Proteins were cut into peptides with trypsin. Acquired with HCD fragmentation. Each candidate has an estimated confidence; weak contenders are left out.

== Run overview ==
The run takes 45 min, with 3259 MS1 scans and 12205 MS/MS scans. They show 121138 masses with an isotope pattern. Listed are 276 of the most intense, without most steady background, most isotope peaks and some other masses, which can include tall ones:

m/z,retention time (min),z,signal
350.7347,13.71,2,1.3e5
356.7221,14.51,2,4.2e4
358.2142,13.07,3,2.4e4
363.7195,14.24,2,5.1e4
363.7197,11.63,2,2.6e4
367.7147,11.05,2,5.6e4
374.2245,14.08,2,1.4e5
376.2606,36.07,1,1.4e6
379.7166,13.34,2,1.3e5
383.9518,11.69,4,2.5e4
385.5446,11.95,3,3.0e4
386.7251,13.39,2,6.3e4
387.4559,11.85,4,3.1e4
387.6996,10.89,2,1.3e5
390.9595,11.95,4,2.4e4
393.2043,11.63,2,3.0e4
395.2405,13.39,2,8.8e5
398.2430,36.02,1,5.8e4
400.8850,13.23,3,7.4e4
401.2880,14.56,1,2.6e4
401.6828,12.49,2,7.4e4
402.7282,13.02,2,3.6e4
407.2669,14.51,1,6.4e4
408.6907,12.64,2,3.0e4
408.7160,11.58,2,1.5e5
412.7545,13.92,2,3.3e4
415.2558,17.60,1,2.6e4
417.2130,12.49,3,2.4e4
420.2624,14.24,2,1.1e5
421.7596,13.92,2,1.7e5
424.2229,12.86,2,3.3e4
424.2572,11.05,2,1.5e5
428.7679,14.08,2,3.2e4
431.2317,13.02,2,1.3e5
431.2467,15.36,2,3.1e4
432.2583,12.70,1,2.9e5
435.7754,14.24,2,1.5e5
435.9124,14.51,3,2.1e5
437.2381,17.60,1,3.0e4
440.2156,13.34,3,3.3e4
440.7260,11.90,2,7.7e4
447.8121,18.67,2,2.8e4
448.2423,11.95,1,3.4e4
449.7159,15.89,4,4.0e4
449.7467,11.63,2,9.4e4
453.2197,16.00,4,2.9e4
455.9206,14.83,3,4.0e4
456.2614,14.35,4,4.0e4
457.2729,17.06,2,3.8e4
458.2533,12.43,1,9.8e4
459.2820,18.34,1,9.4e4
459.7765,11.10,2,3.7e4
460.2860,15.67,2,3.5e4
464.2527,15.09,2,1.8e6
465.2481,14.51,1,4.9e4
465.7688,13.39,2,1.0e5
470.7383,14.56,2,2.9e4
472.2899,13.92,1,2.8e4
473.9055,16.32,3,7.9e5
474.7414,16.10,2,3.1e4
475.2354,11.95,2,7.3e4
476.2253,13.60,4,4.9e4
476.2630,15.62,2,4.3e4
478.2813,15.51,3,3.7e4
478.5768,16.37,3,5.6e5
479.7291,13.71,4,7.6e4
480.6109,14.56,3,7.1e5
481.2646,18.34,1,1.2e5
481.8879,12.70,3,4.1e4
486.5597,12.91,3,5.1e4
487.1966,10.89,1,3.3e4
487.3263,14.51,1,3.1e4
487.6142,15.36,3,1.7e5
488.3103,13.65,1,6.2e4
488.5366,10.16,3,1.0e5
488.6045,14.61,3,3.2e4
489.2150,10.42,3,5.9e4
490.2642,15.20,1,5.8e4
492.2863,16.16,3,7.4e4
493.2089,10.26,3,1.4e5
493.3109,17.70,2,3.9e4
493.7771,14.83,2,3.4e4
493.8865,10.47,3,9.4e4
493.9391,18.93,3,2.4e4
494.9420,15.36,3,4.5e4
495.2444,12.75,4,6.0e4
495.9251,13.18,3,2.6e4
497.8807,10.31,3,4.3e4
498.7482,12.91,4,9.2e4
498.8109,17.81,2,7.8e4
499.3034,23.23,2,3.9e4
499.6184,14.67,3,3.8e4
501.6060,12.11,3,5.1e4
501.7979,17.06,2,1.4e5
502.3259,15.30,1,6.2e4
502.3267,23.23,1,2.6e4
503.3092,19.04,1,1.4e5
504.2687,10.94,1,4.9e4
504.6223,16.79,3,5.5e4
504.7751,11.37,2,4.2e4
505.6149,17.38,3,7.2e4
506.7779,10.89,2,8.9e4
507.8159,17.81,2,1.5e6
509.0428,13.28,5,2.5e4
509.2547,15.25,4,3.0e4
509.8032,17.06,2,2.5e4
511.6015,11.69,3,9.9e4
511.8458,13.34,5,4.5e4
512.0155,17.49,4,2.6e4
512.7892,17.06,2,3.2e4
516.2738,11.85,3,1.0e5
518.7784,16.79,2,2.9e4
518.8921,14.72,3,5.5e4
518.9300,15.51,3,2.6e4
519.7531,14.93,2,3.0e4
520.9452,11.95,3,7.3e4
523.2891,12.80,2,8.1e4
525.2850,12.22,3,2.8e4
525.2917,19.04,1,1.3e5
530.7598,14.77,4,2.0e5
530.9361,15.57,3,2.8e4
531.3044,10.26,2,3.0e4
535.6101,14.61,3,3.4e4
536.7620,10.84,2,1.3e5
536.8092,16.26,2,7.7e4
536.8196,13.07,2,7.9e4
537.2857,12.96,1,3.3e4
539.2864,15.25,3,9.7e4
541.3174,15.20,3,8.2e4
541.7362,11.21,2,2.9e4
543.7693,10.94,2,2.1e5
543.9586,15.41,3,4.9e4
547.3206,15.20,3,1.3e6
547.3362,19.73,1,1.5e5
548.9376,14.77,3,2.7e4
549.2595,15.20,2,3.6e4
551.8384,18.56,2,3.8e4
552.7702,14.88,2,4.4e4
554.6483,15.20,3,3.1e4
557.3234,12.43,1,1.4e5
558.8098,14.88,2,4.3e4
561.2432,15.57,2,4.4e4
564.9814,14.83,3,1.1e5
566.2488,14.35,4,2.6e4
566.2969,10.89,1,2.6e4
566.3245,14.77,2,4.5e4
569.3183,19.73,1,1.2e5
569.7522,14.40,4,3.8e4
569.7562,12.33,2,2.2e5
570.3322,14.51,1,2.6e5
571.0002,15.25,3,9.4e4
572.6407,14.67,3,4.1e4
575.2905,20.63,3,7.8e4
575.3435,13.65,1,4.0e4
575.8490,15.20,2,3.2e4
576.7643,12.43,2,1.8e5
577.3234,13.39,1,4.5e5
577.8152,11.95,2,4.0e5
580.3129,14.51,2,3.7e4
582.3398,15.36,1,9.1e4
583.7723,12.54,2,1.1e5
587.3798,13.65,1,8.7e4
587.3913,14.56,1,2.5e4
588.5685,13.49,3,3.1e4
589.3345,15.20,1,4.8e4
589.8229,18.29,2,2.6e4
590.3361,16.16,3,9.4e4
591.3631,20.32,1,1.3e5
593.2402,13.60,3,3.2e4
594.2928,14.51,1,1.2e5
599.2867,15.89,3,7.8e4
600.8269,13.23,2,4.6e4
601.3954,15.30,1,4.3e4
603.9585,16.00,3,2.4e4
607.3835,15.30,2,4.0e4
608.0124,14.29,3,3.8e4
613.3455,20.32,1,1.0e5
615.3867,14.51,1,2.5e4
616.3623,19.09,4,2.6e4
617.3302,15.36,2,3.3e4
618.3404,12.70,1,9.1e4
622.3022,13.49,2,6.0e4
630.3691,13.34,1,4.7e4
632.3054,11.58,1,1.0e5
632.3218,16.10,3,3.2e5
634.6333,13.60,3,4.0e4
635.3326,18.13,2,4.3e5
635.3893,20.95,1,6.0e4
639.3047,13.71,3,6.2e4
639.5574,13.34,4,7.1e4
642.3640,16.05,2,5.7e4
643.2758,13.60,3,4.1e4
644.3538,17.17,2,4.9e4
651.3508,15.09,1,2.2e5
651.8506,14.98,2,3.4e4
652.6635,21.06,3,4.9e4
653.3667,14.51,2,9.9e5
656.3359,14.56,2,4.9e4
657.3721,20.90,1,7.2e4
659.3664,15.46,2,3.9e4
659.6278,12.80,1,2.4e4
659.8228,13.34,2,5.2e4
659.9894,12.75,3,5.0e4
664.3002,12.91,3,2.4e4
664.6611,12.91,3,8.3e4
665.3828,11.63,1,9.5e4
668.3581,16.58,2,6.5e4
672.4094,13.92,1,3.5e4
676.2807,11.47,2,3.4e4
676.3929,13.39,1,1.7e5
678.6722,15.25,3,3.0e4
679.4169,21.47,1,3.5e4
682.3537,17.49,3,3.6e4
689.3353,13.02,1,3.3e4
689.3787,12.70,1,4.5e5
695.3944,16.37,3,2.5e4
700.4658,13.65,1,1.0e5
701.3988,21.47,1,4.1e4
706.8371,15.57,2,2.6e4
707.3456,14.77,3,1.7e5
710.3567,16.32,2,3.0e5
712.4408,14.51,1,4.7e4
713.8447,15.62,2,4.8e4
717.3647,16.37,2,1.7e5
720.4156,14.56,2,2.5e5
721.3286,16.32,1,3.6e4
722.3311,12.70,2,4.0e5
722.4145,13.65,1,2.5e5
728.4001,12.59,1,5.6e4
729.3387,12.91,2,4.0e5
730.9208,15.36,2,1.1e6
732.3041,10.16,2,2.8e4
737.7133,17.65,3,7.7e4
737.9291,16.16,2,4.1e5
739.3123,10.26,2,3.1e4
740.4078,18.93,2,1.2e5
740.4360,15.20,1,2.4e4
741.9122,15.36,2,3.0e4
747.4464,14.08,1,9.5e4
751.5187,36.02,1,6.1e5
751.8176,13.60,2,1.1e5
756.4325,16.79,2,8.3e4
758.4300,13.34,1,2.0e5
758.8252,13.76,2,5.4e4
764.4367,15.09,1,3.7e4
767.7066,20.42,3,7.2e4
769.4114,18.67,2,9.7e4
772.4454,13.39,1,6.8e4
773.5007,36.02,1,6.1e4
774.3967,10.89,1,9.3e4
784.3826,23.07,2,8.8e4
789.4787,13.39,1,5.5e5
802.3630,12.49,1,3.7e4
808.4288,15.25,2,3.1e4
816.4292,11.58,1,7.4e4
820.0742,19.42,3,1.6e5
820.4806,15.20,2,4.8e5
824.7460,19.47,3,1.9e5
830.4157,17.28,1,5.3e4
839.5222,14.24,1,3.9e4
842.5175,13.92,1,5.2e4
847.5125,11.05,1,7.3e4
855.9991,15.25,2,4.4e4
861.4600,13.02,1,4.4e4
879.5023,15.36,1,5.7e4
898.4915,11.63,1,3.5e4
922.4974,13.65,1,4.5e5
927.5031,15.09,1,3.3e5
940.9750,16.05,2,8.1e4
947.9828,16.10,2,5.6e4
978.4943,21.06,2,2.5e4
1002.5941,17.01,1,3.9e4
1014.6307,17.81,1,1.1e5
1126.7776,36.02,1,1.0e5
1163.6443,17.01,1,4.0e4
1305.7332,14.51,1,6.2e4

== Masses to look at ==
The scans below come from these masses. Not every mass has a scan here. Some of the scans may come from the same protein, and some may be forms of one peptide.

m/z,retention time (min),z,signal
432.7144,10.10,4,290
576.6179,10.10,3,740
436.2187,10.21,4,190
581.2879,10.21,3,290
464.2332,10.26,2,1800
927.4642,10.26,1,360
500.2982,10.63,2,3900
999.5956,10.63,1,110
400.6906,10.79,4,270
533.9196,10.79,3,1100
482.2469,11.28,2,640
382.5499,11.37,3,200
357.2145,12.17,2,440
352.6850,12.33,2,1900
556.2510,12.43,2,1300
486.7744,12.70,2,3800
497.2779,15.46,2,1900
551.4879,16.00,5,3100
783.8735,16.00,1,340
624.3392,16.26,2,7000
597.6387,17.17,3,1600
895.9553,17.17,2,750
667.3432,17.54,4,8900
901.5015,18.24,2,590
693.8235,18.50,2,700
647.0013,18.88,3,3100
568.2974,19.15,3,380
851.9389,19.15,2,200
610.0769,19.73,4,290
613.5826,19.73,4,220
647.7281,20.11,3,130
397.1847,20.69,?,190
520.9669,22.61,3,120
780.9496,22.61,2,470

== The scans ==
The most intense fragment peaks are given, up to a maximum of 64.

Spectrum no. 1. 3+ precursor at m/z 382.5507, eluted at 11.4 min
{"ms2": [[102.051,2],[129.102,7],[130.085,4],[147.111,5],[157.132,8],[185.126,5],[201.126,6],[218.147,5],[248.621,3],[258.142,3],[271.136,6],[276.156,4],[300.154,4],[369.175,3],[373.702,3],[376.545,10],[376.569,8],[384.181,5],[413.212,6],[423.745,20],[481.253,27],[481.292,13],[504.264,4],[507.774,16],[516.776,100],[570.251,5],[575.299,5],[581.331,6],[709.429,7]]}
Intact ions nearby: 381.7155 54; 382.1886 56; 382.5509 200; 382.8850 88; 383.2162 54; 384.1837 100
Peptide: IADHKLSSFK (prob. 99%)
Assigned peaks:
129.10  y_1-H2O
130.09  y_1-NH3
147.11  y_1
157.13  a_2
185.13  b_2
300.15  b_3
376.55  prec-H2O+++
423.75  y_7++
481.25  y_8++
507.77  y_9-H2O++
516.78  y_9++
581.33  y_5
709.43  y_6

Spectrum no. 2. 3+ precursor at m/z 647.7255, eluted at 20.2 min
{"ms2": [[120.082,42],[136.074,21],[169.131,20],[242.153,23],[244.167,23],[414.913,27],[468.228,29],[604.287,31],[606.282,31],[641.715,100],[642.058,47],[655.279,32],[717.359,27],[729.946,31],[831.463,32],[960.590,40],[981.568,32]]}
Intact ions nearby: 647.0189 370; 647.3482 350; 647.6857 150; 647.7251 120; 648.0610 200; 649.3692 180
Peptide: QILQSINIAILSQKFPK (prob. 90%)
Assigned peaks:
120.08  F immonium
242.15  b_2
244.17  y_2
641.72  prec-H2O+++
642.06  prec-NH3+++
729.95  y_13++
960.59  y_8
981.57  b_9

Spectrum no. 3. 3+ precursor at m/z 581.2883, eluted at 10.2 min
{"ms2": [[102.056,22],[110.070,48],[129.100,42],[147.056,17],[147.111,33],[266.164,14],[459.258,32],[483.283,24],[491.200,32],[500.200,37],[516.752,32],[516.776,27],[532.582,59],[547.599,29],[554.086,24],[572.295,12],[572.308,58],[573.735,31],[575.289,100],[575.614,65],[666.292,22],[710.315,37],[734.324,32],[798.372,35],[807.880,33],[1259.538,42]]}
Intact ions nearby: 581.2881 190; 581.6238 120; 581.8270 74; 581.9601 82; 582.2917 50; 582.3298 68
Peptide: TGEERHDC[+71.0371]FLAHKK (prob. 85%)
Assigned peaks:
102.06  E immonium
110.07  H immonium
129.10  y_1-H2O
147.11  y_1
459.26  y_7++
491.20  b_8-H2O++
500.20  b_8++
516.78  y_8++
547.60  y_13+++
573.74  b_9++
575.29  prec-H2O+++
575.61  prec-NH3+++
710.32  b_6
734.32  b_12++
798.37  b_13++
1259.54  b_10

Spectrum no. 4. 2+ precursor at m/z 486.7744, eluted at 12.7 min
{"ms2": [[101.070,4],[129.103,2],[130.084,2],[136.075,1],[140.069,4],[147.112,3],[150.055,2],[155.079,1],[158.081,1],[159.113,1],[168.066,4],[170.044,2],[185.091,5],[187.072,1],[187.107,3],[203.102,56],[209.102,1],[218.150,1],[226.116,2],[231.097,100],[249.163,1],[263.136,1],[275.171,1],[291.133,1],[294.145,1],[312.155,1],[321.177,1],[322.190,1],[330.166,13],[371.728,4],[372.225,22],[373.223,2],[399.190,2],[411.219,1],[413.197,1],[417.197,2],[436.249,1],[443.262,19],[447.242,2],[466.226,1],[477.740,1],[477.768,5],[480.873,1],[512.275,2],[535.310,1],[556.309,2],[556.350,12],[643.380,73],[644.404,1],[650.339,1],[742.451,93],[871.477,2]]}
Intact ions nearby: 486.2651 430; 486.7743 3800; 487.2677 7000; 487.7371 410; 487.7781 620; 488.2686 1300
Peptide: TEVSIAPGAK (prob. 99%)
Assigned peaks:
129.10  y_1-H2O
130.08  y_1-NH3
147.11  y_1
159.11  VS-CO internal
187.11  VS internal
203.10  a_2
218.15  y_2
231.10  b_2
275.17  y_3
312.16  b_3-H2O
322.19  y_7++
330.17  b_3
371.73  y_8++
372.23  y_4
399.19  b_4-H2O
417.20  b_4
436.25  y_9++
443.26  y_5
477.77  prec-H2O++
512.28  b_5-H2O
556.35  y_6
643.38  y_7
742.45  y_8
871.48  y_9

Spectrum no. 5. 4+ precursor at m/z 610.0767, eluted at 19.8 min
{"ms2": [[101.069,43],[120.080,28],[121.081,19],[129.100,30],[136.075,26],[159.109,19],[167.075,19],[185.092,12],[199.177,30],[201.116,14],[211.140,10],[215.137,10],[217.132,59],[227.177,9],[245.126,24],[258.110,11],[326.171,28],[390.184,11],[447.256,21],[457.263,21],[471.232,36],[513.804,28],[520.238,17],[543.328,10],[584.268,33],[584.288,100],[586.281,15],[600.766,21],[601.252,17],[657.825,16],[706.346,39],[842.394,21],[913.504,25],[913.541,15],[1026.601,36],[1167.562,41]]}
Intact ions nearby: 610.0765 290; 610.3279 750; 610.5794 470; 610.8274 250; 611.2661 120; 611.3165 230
Peptide: LLQEKFPGIPFPLDAAVEC[+57.0215]HR (prob. 90%)
Assigned peaks:
120.08  F immonium
227.18  b_2
258.11  QE internal
326.17  PLD internal
457.26  b_8++
471.23  y_12+++
513.80  b_9++
584.29  y_10++
601.25  y_4
657.83  y_11++
706.35  y_12++
842.39  y_7
1026.60  b_9
1167.56  y_10

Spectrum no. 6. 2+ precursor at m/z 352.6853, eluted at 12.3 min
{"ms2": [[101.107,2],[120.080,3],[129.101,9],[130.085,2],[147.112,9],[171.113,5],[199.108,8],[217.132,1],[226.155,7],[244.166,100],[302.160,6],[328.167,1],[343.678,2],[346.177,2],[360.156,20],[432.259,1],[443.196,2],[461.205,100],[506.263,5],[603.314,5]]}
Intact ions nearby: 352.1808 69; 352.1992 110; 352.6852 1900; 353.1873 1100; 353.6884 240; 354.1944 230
Peptide: QASSSPK (prob. 35%); or TPNSASK (prob. 25%)
More than one sequence is compatible with the scan.
Assigned peaks (top candidate):
101.11  K immonium
129.10  y_1-H2O
130.09  y_1-NH3
147.11  y_1
226.16  y_2-H2O
244.17  y_2
343.68  prec-H2O++
443.20  b_5-H2O
461.21  b_5

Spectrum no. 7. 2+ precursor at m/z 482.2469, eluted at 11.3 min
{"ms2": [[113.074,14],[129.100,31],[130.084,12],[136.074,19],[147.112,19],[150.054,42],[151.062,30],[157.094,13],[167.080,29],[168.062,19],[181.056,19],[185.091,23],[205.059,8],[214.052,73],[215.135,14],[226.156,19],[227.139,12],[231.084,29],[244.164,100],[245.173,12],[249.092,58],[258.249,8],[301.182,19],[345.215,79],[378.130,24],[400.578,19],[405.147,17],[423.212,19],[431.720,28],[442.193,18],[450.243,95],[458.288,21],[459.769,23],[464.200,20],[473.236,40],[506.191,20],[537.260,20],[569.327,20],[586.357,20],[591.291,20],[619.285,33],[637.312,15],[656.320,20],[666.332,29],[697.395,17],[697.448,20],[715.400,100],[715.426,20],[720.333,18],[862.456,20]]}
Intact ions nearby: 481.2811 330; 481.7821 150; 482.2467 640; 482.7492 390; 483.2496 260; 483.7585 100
Peptide: TM[+15.9949]EQLTPK (prob. 99%)
Assigned peaks:
130.08  y_1-NH3
147.11  y_1
185.09  b_2-CH4SO
226.16  y_2-H2O
227.14  y_2-NH3
231.08  b_2-H2O
244.16  y_2
249.09  b_2
345.22  y_3
378.13  b_3
405.15  M[+15.9949]EQ internal
423.21  y_7-NH3++
431.72  y_7++
442.19  b_4-CH4SO
450.24  prec-CH4SO++
458.29  y_4
473.24  prec-H2O++
506.19  b_4
569.33  y_5-NH3
586.36  y_5
619.29  b_5
656.32  b_6-CH4SO
697.40  y_6-H2O
715.40  y_6
720.33  b_6

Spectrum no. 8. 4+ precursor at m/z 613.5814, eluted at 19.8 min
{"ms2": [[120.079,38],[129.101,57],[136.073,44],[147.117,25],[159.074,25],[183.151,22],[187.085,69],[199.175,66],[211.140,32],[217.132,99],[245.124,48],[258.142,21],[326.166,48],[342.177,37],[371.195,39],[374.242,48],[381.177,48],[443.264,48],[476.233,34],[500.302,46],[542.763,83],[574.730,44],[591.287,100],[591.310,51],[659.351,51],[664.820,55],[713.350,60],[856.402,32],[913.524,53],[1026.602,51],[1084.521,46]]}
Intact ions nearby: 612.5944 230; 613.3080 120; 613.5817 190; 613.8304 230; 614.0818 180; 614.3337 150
Peptide: LLQEKFPGIPFPLDAAVE[+14.0157]C[+57.0215]HR (prob. 30%)
Assigned peaks:
120.08  F immonium
371.20  LQE internal
542.76  y_9++
591.29  y_10++
664.82  y_11++
713.35  y_12++
856.40  y_7
913.52  b_8
1026.60  b_9
1084.52  y_9

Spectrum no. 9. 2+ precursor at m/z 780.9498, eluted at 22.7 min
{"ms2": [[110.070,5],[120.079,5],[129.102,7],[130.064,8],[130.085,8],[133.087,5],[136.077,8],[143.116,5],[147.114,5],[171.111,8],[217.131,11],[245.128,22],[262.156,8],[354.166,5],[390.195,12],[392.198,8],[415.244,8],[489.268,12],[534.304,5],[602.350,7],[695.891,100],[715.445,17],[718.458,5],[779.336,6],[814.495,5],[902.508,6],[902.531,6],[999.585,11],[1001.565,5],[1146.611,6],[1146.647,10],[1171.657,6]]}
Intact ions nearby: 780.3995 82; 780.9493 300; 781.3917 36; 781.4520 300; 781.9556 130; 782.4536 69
Peptide: GLPFFGQVLLVNEK (prob. 99%)
Assigned peaks:
120.08  F immonium
129.10  y_1-H2O
130.09  y_1-NH3
143.12  a_2
147.11  y_1
171.11  b_2
217.13  PF-CO internal
245.13  PF internal
390.20  y_3
392.20  PFF internal
489.27  y_4
602.35  y_5
695.89  y_12++
715.45  y_6
814.50  y_7
999.59  y_9
1146.65  y_10

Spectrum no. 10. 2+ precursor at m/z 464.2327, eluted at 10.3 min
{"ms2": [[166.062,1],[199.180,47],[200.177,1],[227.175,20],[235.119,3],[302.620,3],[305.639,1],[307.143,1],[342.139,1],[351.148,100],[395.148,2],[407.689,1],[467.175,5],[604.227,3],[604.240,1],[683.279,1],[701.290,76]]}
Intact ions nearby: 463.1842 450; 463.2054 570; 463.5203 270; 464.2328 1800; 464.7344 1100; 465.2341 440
Peptide: IIPHC[+57.0215]C[+57.0215]K (prob. 99%)
Assigned peaks:
199.18  a_2
227.18  b_2
235.12  PH internal
302.62  y_4++
307.14  y_2
351.15  y_5++
395.15  PHC[+57.0215] internal
407.69  y_6++
467.18  y_3
604.23  y_4
701.29  y_5

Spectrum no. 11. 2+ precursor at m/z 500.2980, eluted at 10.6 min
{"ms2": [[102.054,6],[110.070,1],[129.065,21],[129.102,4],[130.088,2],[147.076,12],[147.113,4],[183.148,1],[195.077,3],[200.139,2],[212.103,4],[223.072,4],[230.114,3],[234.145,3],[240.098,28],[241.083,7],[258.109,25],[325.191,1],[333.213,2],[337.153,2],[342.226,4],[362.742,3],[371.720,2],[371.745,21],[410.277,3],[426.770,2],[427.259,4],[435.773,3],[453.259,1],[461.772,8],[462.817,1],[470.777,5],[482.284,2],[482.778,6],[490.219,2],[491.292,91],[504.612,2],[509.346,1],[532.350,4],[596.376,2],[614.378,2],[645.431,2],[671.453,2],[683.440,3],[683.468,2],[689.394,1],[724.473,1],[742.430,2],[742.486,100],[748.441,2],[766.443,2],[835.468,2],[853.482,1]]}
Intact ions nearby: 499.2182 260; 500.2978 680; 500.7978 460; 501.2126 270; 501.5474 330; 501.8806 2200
Peptide: QEALPKVSK (prob. 98%)
Assigned peaks:
102.05  E immonium
129.10  y_1-H2O
130.09  y_1-NH3
147.11  y_1
230.11  a_2
234.15  y_2
240.10  b_2-H2O
241.08  b_2-NH3
258.11  b_2
325.19  b_6-H2O++
333.21  y_3
362.74  y_7-H2O++
371.75  y_7++
410.28  ALPK internal
427.26  y_8-H2O++
491.29  prec-H2O++
724.47  y_7-H2O
742.49  y_7
748.44  b_7-H2O
766.44  b_7
835.47  b_8-H2O
853.48  b_8

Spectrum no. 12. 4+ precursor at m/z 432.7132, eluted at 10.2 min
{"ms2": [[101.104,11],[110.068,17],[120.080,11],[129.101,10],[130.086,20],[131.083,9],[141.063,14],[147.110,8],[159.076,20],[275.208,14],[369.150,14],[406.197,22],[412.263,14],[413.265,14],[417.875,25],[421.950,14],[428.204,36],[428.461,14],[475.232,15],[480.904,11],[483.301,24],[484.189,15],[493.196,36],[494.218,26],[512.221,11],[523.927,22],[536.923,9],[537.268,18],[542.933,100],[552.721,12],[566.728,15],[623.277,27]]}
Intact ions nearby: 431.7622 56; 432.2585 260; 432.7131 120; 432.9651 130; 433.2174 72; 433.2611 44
Relative to scan 3, this peptide measures about 14.02 Da lighter. The peaks in common include that scan's y_1. Moved by the same mass, divided by the ion's charge: that scan's b_8++ to 493.20, b_9++ to 566.73, y_13+++ to 542.93.
Peptide: TGEERHDC[+57.0215]FLAHKK (prob. 99%)
Assigned peaks:
120.08  F immonium
129.10  y_1-H2O
130.09  y_1-NH3
131.08  a_2
141.06  b_2-H2O
147.11  y_1
159.08  b_2
275.21  y_2
412.26  y_3
428.20  prec-H2O++++
428.46  prec-NH3++++
480.90  y_11+++
483.30  y_4
484.19  b_8-H2O++
493.20  b_8++
523.93  y_12+++
542.93  y_13+++
566.73  b_9++
623.28  b_10++

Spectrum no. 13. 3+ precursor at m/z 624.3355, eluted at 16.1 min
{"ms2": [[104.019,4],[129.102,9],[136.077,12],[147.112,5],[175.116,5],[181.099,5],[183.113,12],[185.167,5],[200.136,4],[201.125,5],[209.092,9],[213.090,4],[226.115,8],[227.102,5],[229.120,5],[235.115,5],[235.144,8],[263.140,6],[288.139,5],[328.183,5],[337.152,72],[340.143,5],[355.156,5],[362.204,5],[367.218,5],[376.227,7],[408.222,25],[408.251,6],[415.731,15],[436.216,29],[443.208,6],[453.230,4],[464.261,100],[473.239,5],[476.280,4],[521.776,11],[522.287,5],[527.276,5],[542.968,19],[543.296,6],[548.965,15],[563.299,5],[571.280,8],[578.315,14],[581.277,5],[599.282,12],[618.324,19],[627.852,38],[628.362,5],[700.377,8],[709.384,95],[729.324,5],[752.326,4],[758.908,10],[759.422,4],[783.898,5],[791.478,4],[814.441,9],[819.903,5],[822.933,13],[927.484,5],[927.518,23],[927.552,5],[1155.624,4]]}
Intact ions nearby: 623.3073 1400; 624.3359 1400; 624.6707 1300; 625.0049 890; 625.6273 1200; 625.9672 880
Peptide: EPQVYVLDPPKEELSK (prob. 99%)
Assigned peaks:
129.10  y_1-H2O
136.08  Y immonium
147.11  y_1
183.11  LS-H2O internal
201.13  LS internal
209.09  b_2-H2O
227.10  b_2
229.12  LD internal
235.14  VY-CO internal
263.14  VY internal
328.18  VLD internal
337.15  b_3-H2O
355.16  b_3
362.20  VYV internal
415.73  y_7++
436.22  b_4-H2O
464.26  y_8++
476.28  y_4
521.78  y_9++
548.97  y_14+++
578.32  y_10++
599.28  b_5-H2O
618.32  prec-H2O+++
627.85  y_11++
700.38  y_12-H2O++
709.38  y_12++
758.91  y_13++
814.44  y_14-NH3++
822.93  y_14++
927.52  y_8
1155.62  y_10

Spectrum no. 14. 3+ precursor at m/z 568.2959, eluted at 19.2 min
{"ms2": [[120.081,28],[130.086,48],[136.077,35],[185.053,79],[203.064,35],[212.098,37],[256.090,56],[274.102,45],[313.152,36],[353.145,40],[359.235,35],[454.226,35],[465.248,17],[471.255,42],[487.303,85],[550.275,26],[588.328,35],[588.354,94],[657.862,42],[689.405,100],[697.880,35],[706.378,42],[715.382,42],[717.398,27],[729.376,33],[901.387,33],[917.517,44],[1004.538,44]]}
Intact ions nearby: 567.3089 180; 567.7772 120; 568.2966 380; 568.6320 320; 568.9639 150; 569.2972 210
Peptide: DSAPNTLSDLTTQALR (prob. 99%)
Assigned peaks:
185.05  b_2-H2O
203.06  b_2
256.09  b_3-H2O
274.10  b_3
313.15  PNT internal
353.15  b_4-H2O
359.24  y_3
487.30  y_4
588.35  y_5
657.86  y_12-H2O++
689.41  y_6
706.38  y_13-H2O++
715.38  y_13++
901.39  b_9
917.52  y_8
1004.54  y_9

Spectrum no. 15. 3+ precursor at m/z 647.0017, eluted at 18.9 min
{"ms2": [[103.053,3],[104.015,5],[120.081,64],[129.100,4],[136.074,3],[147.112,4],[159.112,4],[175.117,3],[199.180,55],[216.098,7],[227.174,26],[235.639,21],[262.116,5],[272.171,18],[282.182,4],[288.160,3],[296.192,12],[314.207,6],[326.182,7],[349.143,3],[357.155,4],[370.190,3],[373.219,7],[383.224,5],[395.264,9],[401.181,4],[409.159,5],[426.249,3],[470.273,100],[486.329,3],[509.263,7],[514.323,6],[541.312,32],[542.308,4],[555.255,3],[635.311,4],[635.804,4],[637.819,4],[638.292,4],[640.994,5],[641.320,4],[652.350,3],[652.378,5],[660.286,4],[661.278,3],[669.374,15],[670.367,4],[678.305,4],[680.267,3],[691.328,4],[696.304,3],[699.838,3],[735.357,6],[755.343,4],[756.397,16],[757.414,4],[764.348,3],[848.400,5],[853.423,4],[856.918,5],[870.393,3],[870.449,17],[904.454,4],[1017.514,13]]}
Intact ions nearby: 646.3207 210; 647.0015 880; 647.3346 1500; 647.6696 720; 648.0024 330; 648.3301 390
Peptide: IISVTC[+71.0371]SFFNSQAPTPR (prob. 75%)
Assigned peaks:
120.08  F immonium
175.12  y_1
199.18  a_2
216.10  SQ internal
227.17  b_2
235.64  y_4++
262.12  FN internal
272.17  y_2
296.19  b_3-H2O
314.21  b_3
326.18  y_6-H2O++
370.19  y_7-NH3++
373.22  y_3
395.26  b_4-H2O
470.27  y_4
486.33  a_5
509.26  y_9++
514.32  b_5
541.31  y_5
640.99  prec-H2O+++
641.32  prec-NH3+++
652.35  y_6-NH3
669.37  y_6
670.37  b_6-H2O
755.34  y_13-NH3++
756.40  y_7
848.40  y_15-NH3++
853.42  y_8-NH3
856.92  y_15++
870.45  y_8
904.45  b_8-H2O
1017.51  y_9

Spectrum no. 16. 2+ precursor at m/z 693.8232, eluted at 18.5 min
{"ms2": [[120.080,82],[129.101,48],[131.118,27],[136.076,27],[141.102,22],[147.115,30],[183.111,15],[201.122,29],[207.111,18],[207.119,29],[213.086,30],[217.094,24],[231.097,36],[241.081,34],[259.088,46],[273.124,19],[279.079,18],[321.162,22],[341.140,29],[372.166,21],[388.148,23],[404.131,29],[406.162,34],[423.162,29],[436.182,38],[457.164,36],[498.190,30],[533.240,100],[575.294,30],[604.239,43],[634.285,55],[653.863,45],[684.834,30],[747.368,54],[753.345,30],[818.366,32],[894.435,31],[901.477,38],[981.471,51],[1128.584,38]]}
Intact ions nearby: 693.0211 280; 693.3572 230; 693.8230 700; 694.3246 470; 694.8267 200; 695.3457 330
Peptide: EEFSFLTPDC[+71.0371]K (prob. 90%)
Assigned peaks:
120.08  F immonium
129.10  y_1-H2O
147.12  y_1
213.09  PD internal
231.10  a_2
241.08  b_2-H2O
259.09  b_2
321.16  y_2
388.15  b_3-H2O
406.16  b_3
436.18  y_3
533.24  y_4
634.29  y_5
747.37  y_6
753.35  b_6
894.44  y_7
981.47  y_8

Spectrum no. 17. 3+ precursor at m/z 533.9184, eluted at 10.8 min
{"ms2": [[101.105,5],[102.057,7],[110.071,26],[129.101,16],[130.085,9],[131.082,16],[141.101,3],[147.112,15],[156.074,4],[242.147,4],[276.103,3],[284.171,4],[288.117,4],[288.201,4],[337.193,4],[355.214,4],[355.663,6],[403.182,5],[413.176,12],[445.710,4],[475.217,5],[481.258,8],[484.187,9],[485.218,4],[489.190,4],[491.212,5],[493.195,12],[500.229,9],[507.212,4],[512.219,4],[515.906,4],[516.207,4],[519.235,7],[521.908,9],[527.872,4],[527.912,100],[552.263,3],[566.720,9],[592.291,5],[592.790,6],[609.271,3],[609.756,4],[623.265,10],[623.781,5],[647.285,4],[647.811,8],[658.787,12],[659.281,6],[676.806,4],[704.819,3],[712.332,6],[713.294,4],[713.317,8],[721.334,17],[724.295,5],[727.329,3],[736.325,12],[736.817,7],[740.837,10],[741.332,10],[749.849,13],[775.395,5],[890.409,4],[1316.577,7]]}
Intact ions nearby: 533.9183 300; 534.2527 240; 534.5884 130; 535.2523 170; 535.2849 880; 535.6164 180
Compared with scan 12, the neutral mass is about 128.09 Da lighter. Shared peaks include that scan's b_8++, b_9++, b_10++ and y_1. Shifted by that mass, divided by the ion's charge: scan 12's y_3 to 284.17 (y_2 here), y_4 to 355.21 (y_3 here), y_13+++ to 500.23 (y_12+++ here).
Peptide: TGEERHDC[+57.0215]FLAHK (prob. 99%)
Assigned peaks:
110.07  H immonium
129.10  y_1-H2O
130.09  y_1-NH3
131.08  a_2
147.11  y_1
284.17  y_2
288.12  b_3
355.21  y_3
355.66  b_6++
413.18  b_7++
445.71  y_7++
484.19  b_8-H2O++
493.20  b_8++
500.23  y_12+++
527.91  prec-H2O+++
566.72  b_9++
592.29  y_9++
592.79  y_9++ isotope
623.27  b_10++
647.81  y_10-H2O++
658.79  b_11++
712.33  y_11-H2O++
721.33  y_11++
727.33  b_12++
740.84  y_12-H2O++
741.33  y_12-NH3++
749.85  y_12++
775.40  y_6
890.41  y_7
1316.58  b_11

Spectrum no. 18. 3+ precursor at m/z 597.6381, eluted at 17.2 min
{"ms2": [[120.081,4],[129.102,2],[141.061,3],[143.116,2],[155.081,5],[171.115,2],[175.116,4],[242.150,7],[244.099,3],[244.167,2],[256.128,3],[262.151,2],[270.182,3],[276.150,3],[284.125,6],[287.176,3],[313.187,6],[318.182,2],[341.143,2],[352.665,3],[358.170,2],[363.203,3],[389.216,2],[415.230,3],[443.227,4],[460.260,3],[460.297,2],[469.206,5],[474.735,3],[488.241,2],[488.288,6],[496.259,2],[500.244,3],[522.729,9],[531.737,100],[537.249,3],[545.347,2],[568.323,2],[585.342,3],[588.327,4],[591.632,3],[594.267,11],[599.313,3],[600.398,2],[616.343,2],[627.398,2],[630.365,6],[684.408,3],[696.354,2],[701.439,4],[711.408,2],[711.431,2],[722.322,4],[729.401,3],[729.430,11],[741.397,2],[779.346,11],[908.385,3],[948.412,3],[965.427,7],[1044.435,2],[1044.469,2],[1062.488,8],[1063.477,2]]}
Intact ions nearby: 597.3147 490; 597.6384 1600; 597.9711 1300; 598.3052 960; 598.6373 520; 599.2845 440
Peptide: LQAFLGVPGEGQGC[+71.0371]TSR (prob. 90%)
Assigned peaks:
120.08  F immonium
155.08  PG internal
175.12  y_1
242.15  b_2
262.15  y_2
270.18  LGV internal
284.13  PGE internal
313.19  b_3
318.18  FLG internal
341.14  PGEG internal
352.67  y_6-H2O++
363.20  y_3
389.22  AFLG internal
443.23  b_4-NH3
460.26  b_4
469.21  PGEGQ internal
522.73  y_10-H2O++
531.74  y_10++
537.25  y_4
591.63  prec-H2O+++
594.27  y_5
630.37  b_6
701.44  a_7
711.41  b_7-H2O
722.32  y_6
729.43  b_7
779.35  y_7
908.39  y_8
965.43  y_9
1044.47  y_10-H2O

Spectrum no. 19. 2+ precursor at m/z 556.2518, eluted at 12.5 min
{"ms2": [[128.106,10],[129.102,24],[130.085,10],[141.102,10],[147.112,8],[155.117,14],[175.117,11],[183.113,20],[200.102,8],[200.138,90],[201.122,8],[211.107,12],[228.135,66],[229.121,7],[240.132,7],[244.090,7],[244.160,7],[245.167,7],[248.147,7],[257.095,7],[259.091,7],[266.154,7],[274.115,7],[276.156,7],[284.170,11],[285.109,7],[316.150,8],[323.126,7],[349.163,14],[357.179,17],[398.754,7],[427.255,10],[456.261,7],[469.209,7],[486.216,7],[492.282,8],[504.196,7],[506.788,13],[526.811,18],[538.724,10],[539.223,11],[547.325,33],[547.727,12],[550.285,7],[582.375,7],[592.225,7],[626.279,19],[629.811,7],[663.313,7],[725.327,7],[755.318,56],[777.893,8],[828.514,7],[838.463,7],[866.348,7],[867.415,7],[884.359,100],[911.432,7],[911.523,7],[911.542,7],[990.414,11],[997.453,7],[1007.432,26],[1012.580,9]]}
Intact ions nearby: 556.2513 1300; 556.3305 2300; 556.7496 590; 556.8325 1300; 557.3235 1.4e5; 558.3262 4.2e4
Peptide: NLEENYC[+71.0371]R (prob. 90%)
Assigned peaks:
175.12  y_1
200.14  a_2
211.11  b_2-NH3
228.14  b_2
259.09  EE internal
349.16  y_2
357.18  b_3
486.22  b_4
547.73  prec-NH3++
626.28  y_4
755.32  y_5
866.35  y_6-H2O
884.36  y_6
997.45  y_7

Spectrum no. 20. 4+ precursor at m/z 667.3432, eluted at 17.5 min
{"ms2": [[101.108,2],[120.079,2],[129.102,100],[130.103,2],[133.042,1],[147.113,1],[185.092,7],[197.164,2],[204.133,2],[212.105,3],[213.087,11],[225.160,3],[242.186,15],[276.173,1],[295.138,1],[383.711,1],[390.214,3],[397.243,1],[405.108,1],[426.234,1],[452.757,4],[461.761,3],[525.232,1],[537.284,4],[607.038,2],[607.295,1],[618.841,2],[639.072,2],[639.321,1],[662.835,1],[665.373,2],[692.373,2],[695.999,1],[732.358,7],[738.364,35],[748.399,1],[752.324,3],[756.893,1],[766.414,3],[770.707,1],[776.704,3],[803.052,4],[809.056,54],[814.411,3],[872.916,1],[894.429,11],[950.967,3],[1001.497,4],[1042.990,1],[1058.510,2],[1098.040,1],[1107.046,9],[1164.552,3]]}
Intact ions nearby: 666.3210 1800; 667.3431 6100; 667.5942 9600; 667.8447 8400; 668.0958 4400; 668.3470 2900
Peptide: AVVEVDESGTQAAAATGMVITFK[+57.0215]SAR (prob. 30%)
Assigned peaks:
120.08  F immonium
242.19  a_3
383.71  y_6++
662.84  prec-H2O++++
665.37  y_5
748.40  y_6-H2O
766.41  y_6

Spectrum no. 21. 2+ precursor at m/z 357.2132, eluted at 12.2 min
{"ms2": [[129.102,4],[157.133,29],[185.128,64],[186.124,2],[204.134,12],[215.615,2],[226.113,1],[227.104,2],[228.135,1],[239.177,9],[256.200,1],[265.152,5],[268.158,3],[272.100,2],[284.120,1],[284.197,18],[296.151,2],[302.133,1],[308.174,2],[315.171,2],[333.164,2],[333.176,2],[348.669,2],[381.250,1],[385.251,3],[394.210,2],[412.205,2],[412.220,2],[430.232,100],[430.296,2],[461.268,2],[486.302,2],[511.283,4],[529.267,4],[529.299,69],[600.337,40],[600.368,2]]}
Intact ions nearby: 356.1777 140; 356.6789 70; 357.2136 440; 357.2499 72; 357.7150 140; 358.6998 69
Peptide: LAVPEGK (prob. 99%)
Assigned peaks:
129.10  y_1-H2O
157.13  a_2
185.13  b_2
186.12  y_2-H2O
204.13  y_2
215.62  y_4++
227.10  PE internal
256.20  a_3
265.15  y_5++
284.20  b_3
315.17  y_3-H2O
333.18  y_3
381.25  b_4
412.22  y_4-H2O
430.23  y_4
511.28  y_5-H2O
529.30  y_5
600.34  y_6

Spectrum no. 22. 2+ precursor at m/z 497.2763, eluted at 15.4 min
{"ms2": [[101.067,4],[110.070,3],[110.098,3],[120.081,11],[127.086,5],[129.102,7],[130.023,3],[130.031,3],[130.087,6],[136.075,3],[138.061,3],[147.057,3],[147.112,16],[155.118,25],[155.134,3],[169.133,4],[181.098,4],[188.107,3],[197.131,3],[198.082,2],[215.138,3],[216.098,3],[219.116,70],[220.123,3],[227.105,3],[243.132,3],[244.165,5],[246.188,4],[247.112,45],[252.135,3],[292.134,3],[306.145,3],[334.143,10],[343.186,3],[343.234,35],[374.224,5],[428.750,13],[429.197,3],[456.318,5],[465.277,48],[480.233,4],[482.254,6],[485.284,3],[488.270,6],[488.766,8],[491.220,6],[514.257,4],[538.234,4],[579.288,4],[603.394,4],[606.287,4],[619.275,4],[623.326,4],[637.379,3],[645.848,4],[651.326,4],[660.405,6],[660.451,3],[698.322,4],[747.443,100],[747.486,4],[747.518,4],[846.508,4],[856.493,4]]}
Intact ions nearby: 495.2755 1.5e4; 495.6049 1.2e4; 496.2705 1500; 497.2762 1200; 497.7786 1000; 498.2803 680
Peptide: M[+15.9949]VSGFIPVK (prob. 99%)
Assigned peaks:
120.08  F immonium
129.10  y_1-H2O
130.09  y_1-NH3
147.11  y_1
219.12  a_2
247.11  b_2
306.15  a_3
334.14  b_3
343.23  y_3
374.22  y_7++
456.32  y_4
465.28  prec-CH4SO++
488.27  prec-H2O++
488.77  prec-NH3++
538.23  b_5
603.39  y_5
623.33  a_6
651.33  b_6
660.41  y_6
747.44  y_7
846.51  y_8

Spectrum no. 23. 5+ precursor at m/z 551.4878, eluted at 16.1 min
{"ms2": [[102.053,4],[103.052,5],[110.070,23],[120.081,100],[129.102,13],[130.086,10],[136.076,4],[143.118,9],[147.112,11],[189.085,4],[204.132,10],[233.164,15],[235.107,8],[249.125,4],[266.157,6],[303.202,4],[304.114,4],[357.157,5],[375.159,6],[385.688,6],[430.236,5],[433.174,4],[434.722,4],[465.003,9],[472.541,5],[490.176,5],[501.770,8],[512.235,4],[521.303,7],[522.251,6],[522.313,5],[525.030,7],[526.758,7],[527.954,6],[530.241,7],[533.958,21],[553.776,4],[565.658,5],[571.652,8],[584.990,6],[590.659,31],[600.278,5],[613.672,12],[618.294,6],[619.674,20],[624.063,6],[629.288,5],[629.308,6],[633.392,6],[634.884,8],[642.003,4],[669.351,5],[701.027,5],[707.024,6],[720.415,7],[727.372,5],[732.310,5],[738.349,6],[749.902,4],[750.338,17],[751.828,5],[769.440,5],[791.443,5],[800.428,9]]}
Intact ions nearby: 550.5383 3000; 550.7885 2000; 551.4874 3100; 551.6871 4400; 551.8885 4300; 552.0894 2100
Peptide: IFTSDADFSGITDDHKLAVSHVIHK (prob. 90%)
Assigned peaks:
110.07  H immonium
120.08  F immonium
129.10  y_1-H2O
130.09  y_1-NH3
147.11  y_1
233.16  a_2
235.11  FS internal
249.13  FT internal
304.11  TSD internal
533.96  y_14+++
571.65  y_15+++
590.66  y_16+++
619.67  y_17+++
633.39  y_5
634.88  y_11++
707.02  y_19+++
720.42  y_6
732.31  b_7-H2O
749.90  y_13++
750.34  b_7
791.44  y_14-H2O++
800.43  y_14++

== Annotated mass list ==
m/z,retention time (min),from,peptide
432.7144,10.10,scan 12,TGEERHDC[+57.0215]FLAHKK
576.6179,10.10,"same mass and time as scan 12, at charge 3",TGEERHDC[+57.0215]FLAHKK
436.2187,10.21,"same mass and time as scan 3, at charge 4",TGEERHDC[+71.0371]FLAHKK
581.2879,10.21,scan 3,TGEERHDC[+71.0371]FLAHKK
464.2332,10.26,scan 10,IIPHC[+57.0215]C[+57.0215]K
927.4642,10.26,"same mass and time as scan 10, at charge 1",IIPHC[+57.0215]C[+57.0215]K
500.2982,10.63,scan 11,QEALPKVSK
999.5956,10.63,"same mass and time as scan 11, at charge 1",QEALPKVSK
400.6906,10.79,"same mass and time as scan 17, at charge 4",TGEERHDC[+57.0215]FLAHK
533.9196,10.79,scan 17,TGEERHDC[+57.0215]FLAHK
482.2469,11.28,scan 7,TM[+15.9949]EQLTPK
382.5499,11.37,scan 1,IADHKLSSFK
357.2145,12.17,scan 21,LAVPEGK
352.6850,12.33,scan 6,QASSSPK (only a guess)
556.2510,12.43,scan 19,NLEENYC[+71.0371]R
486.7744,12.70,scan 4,TEVSIAPGAK
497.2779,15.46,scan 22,M[+15.9949]VSGFIPVK
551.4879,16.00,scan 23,IFTSDADFSGITDDHKLAVSHVIHK
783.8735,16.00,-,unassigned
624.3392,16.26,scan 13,EPQVYVLDPPKEELSK
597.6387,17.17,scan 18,LQAFLGVPGEGQGC[+71.0371]TSR
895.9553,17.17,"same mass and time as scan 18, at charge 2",LQAFLGVPGEGQGC[+71.0371]TSR
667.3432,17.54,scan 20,AVVEVDESGTQAAAATGMVITFK[+57.0215]SAR (only a guess)
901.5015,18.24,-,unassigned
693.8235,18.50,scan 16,EEFSFLTPDC[+71.0371]K
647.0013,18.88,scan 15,IISVTC[+71.0371]SFFNSQAPTPR (uncertain)
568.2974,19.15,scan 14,DSAPNTLSDLTTQALR
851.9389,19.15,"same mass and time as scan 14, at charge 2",DSAPNTLSDLTTQALR
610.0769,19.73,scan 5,LLQEKFPGIPFPLDAAVEC[+57.0215]HR
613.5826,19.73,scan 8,LLQEKFPGIPFPLDAAVE[+14.0157]C[+57.0215]HR (only a guess)
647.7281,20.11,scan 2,QILQSINIAILSQKFPK
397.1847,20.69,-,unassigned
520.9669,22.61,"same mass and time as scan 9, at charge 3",GLPFFGQVLLVNEK
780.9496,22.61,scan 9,GLPFFGQVLLVNEK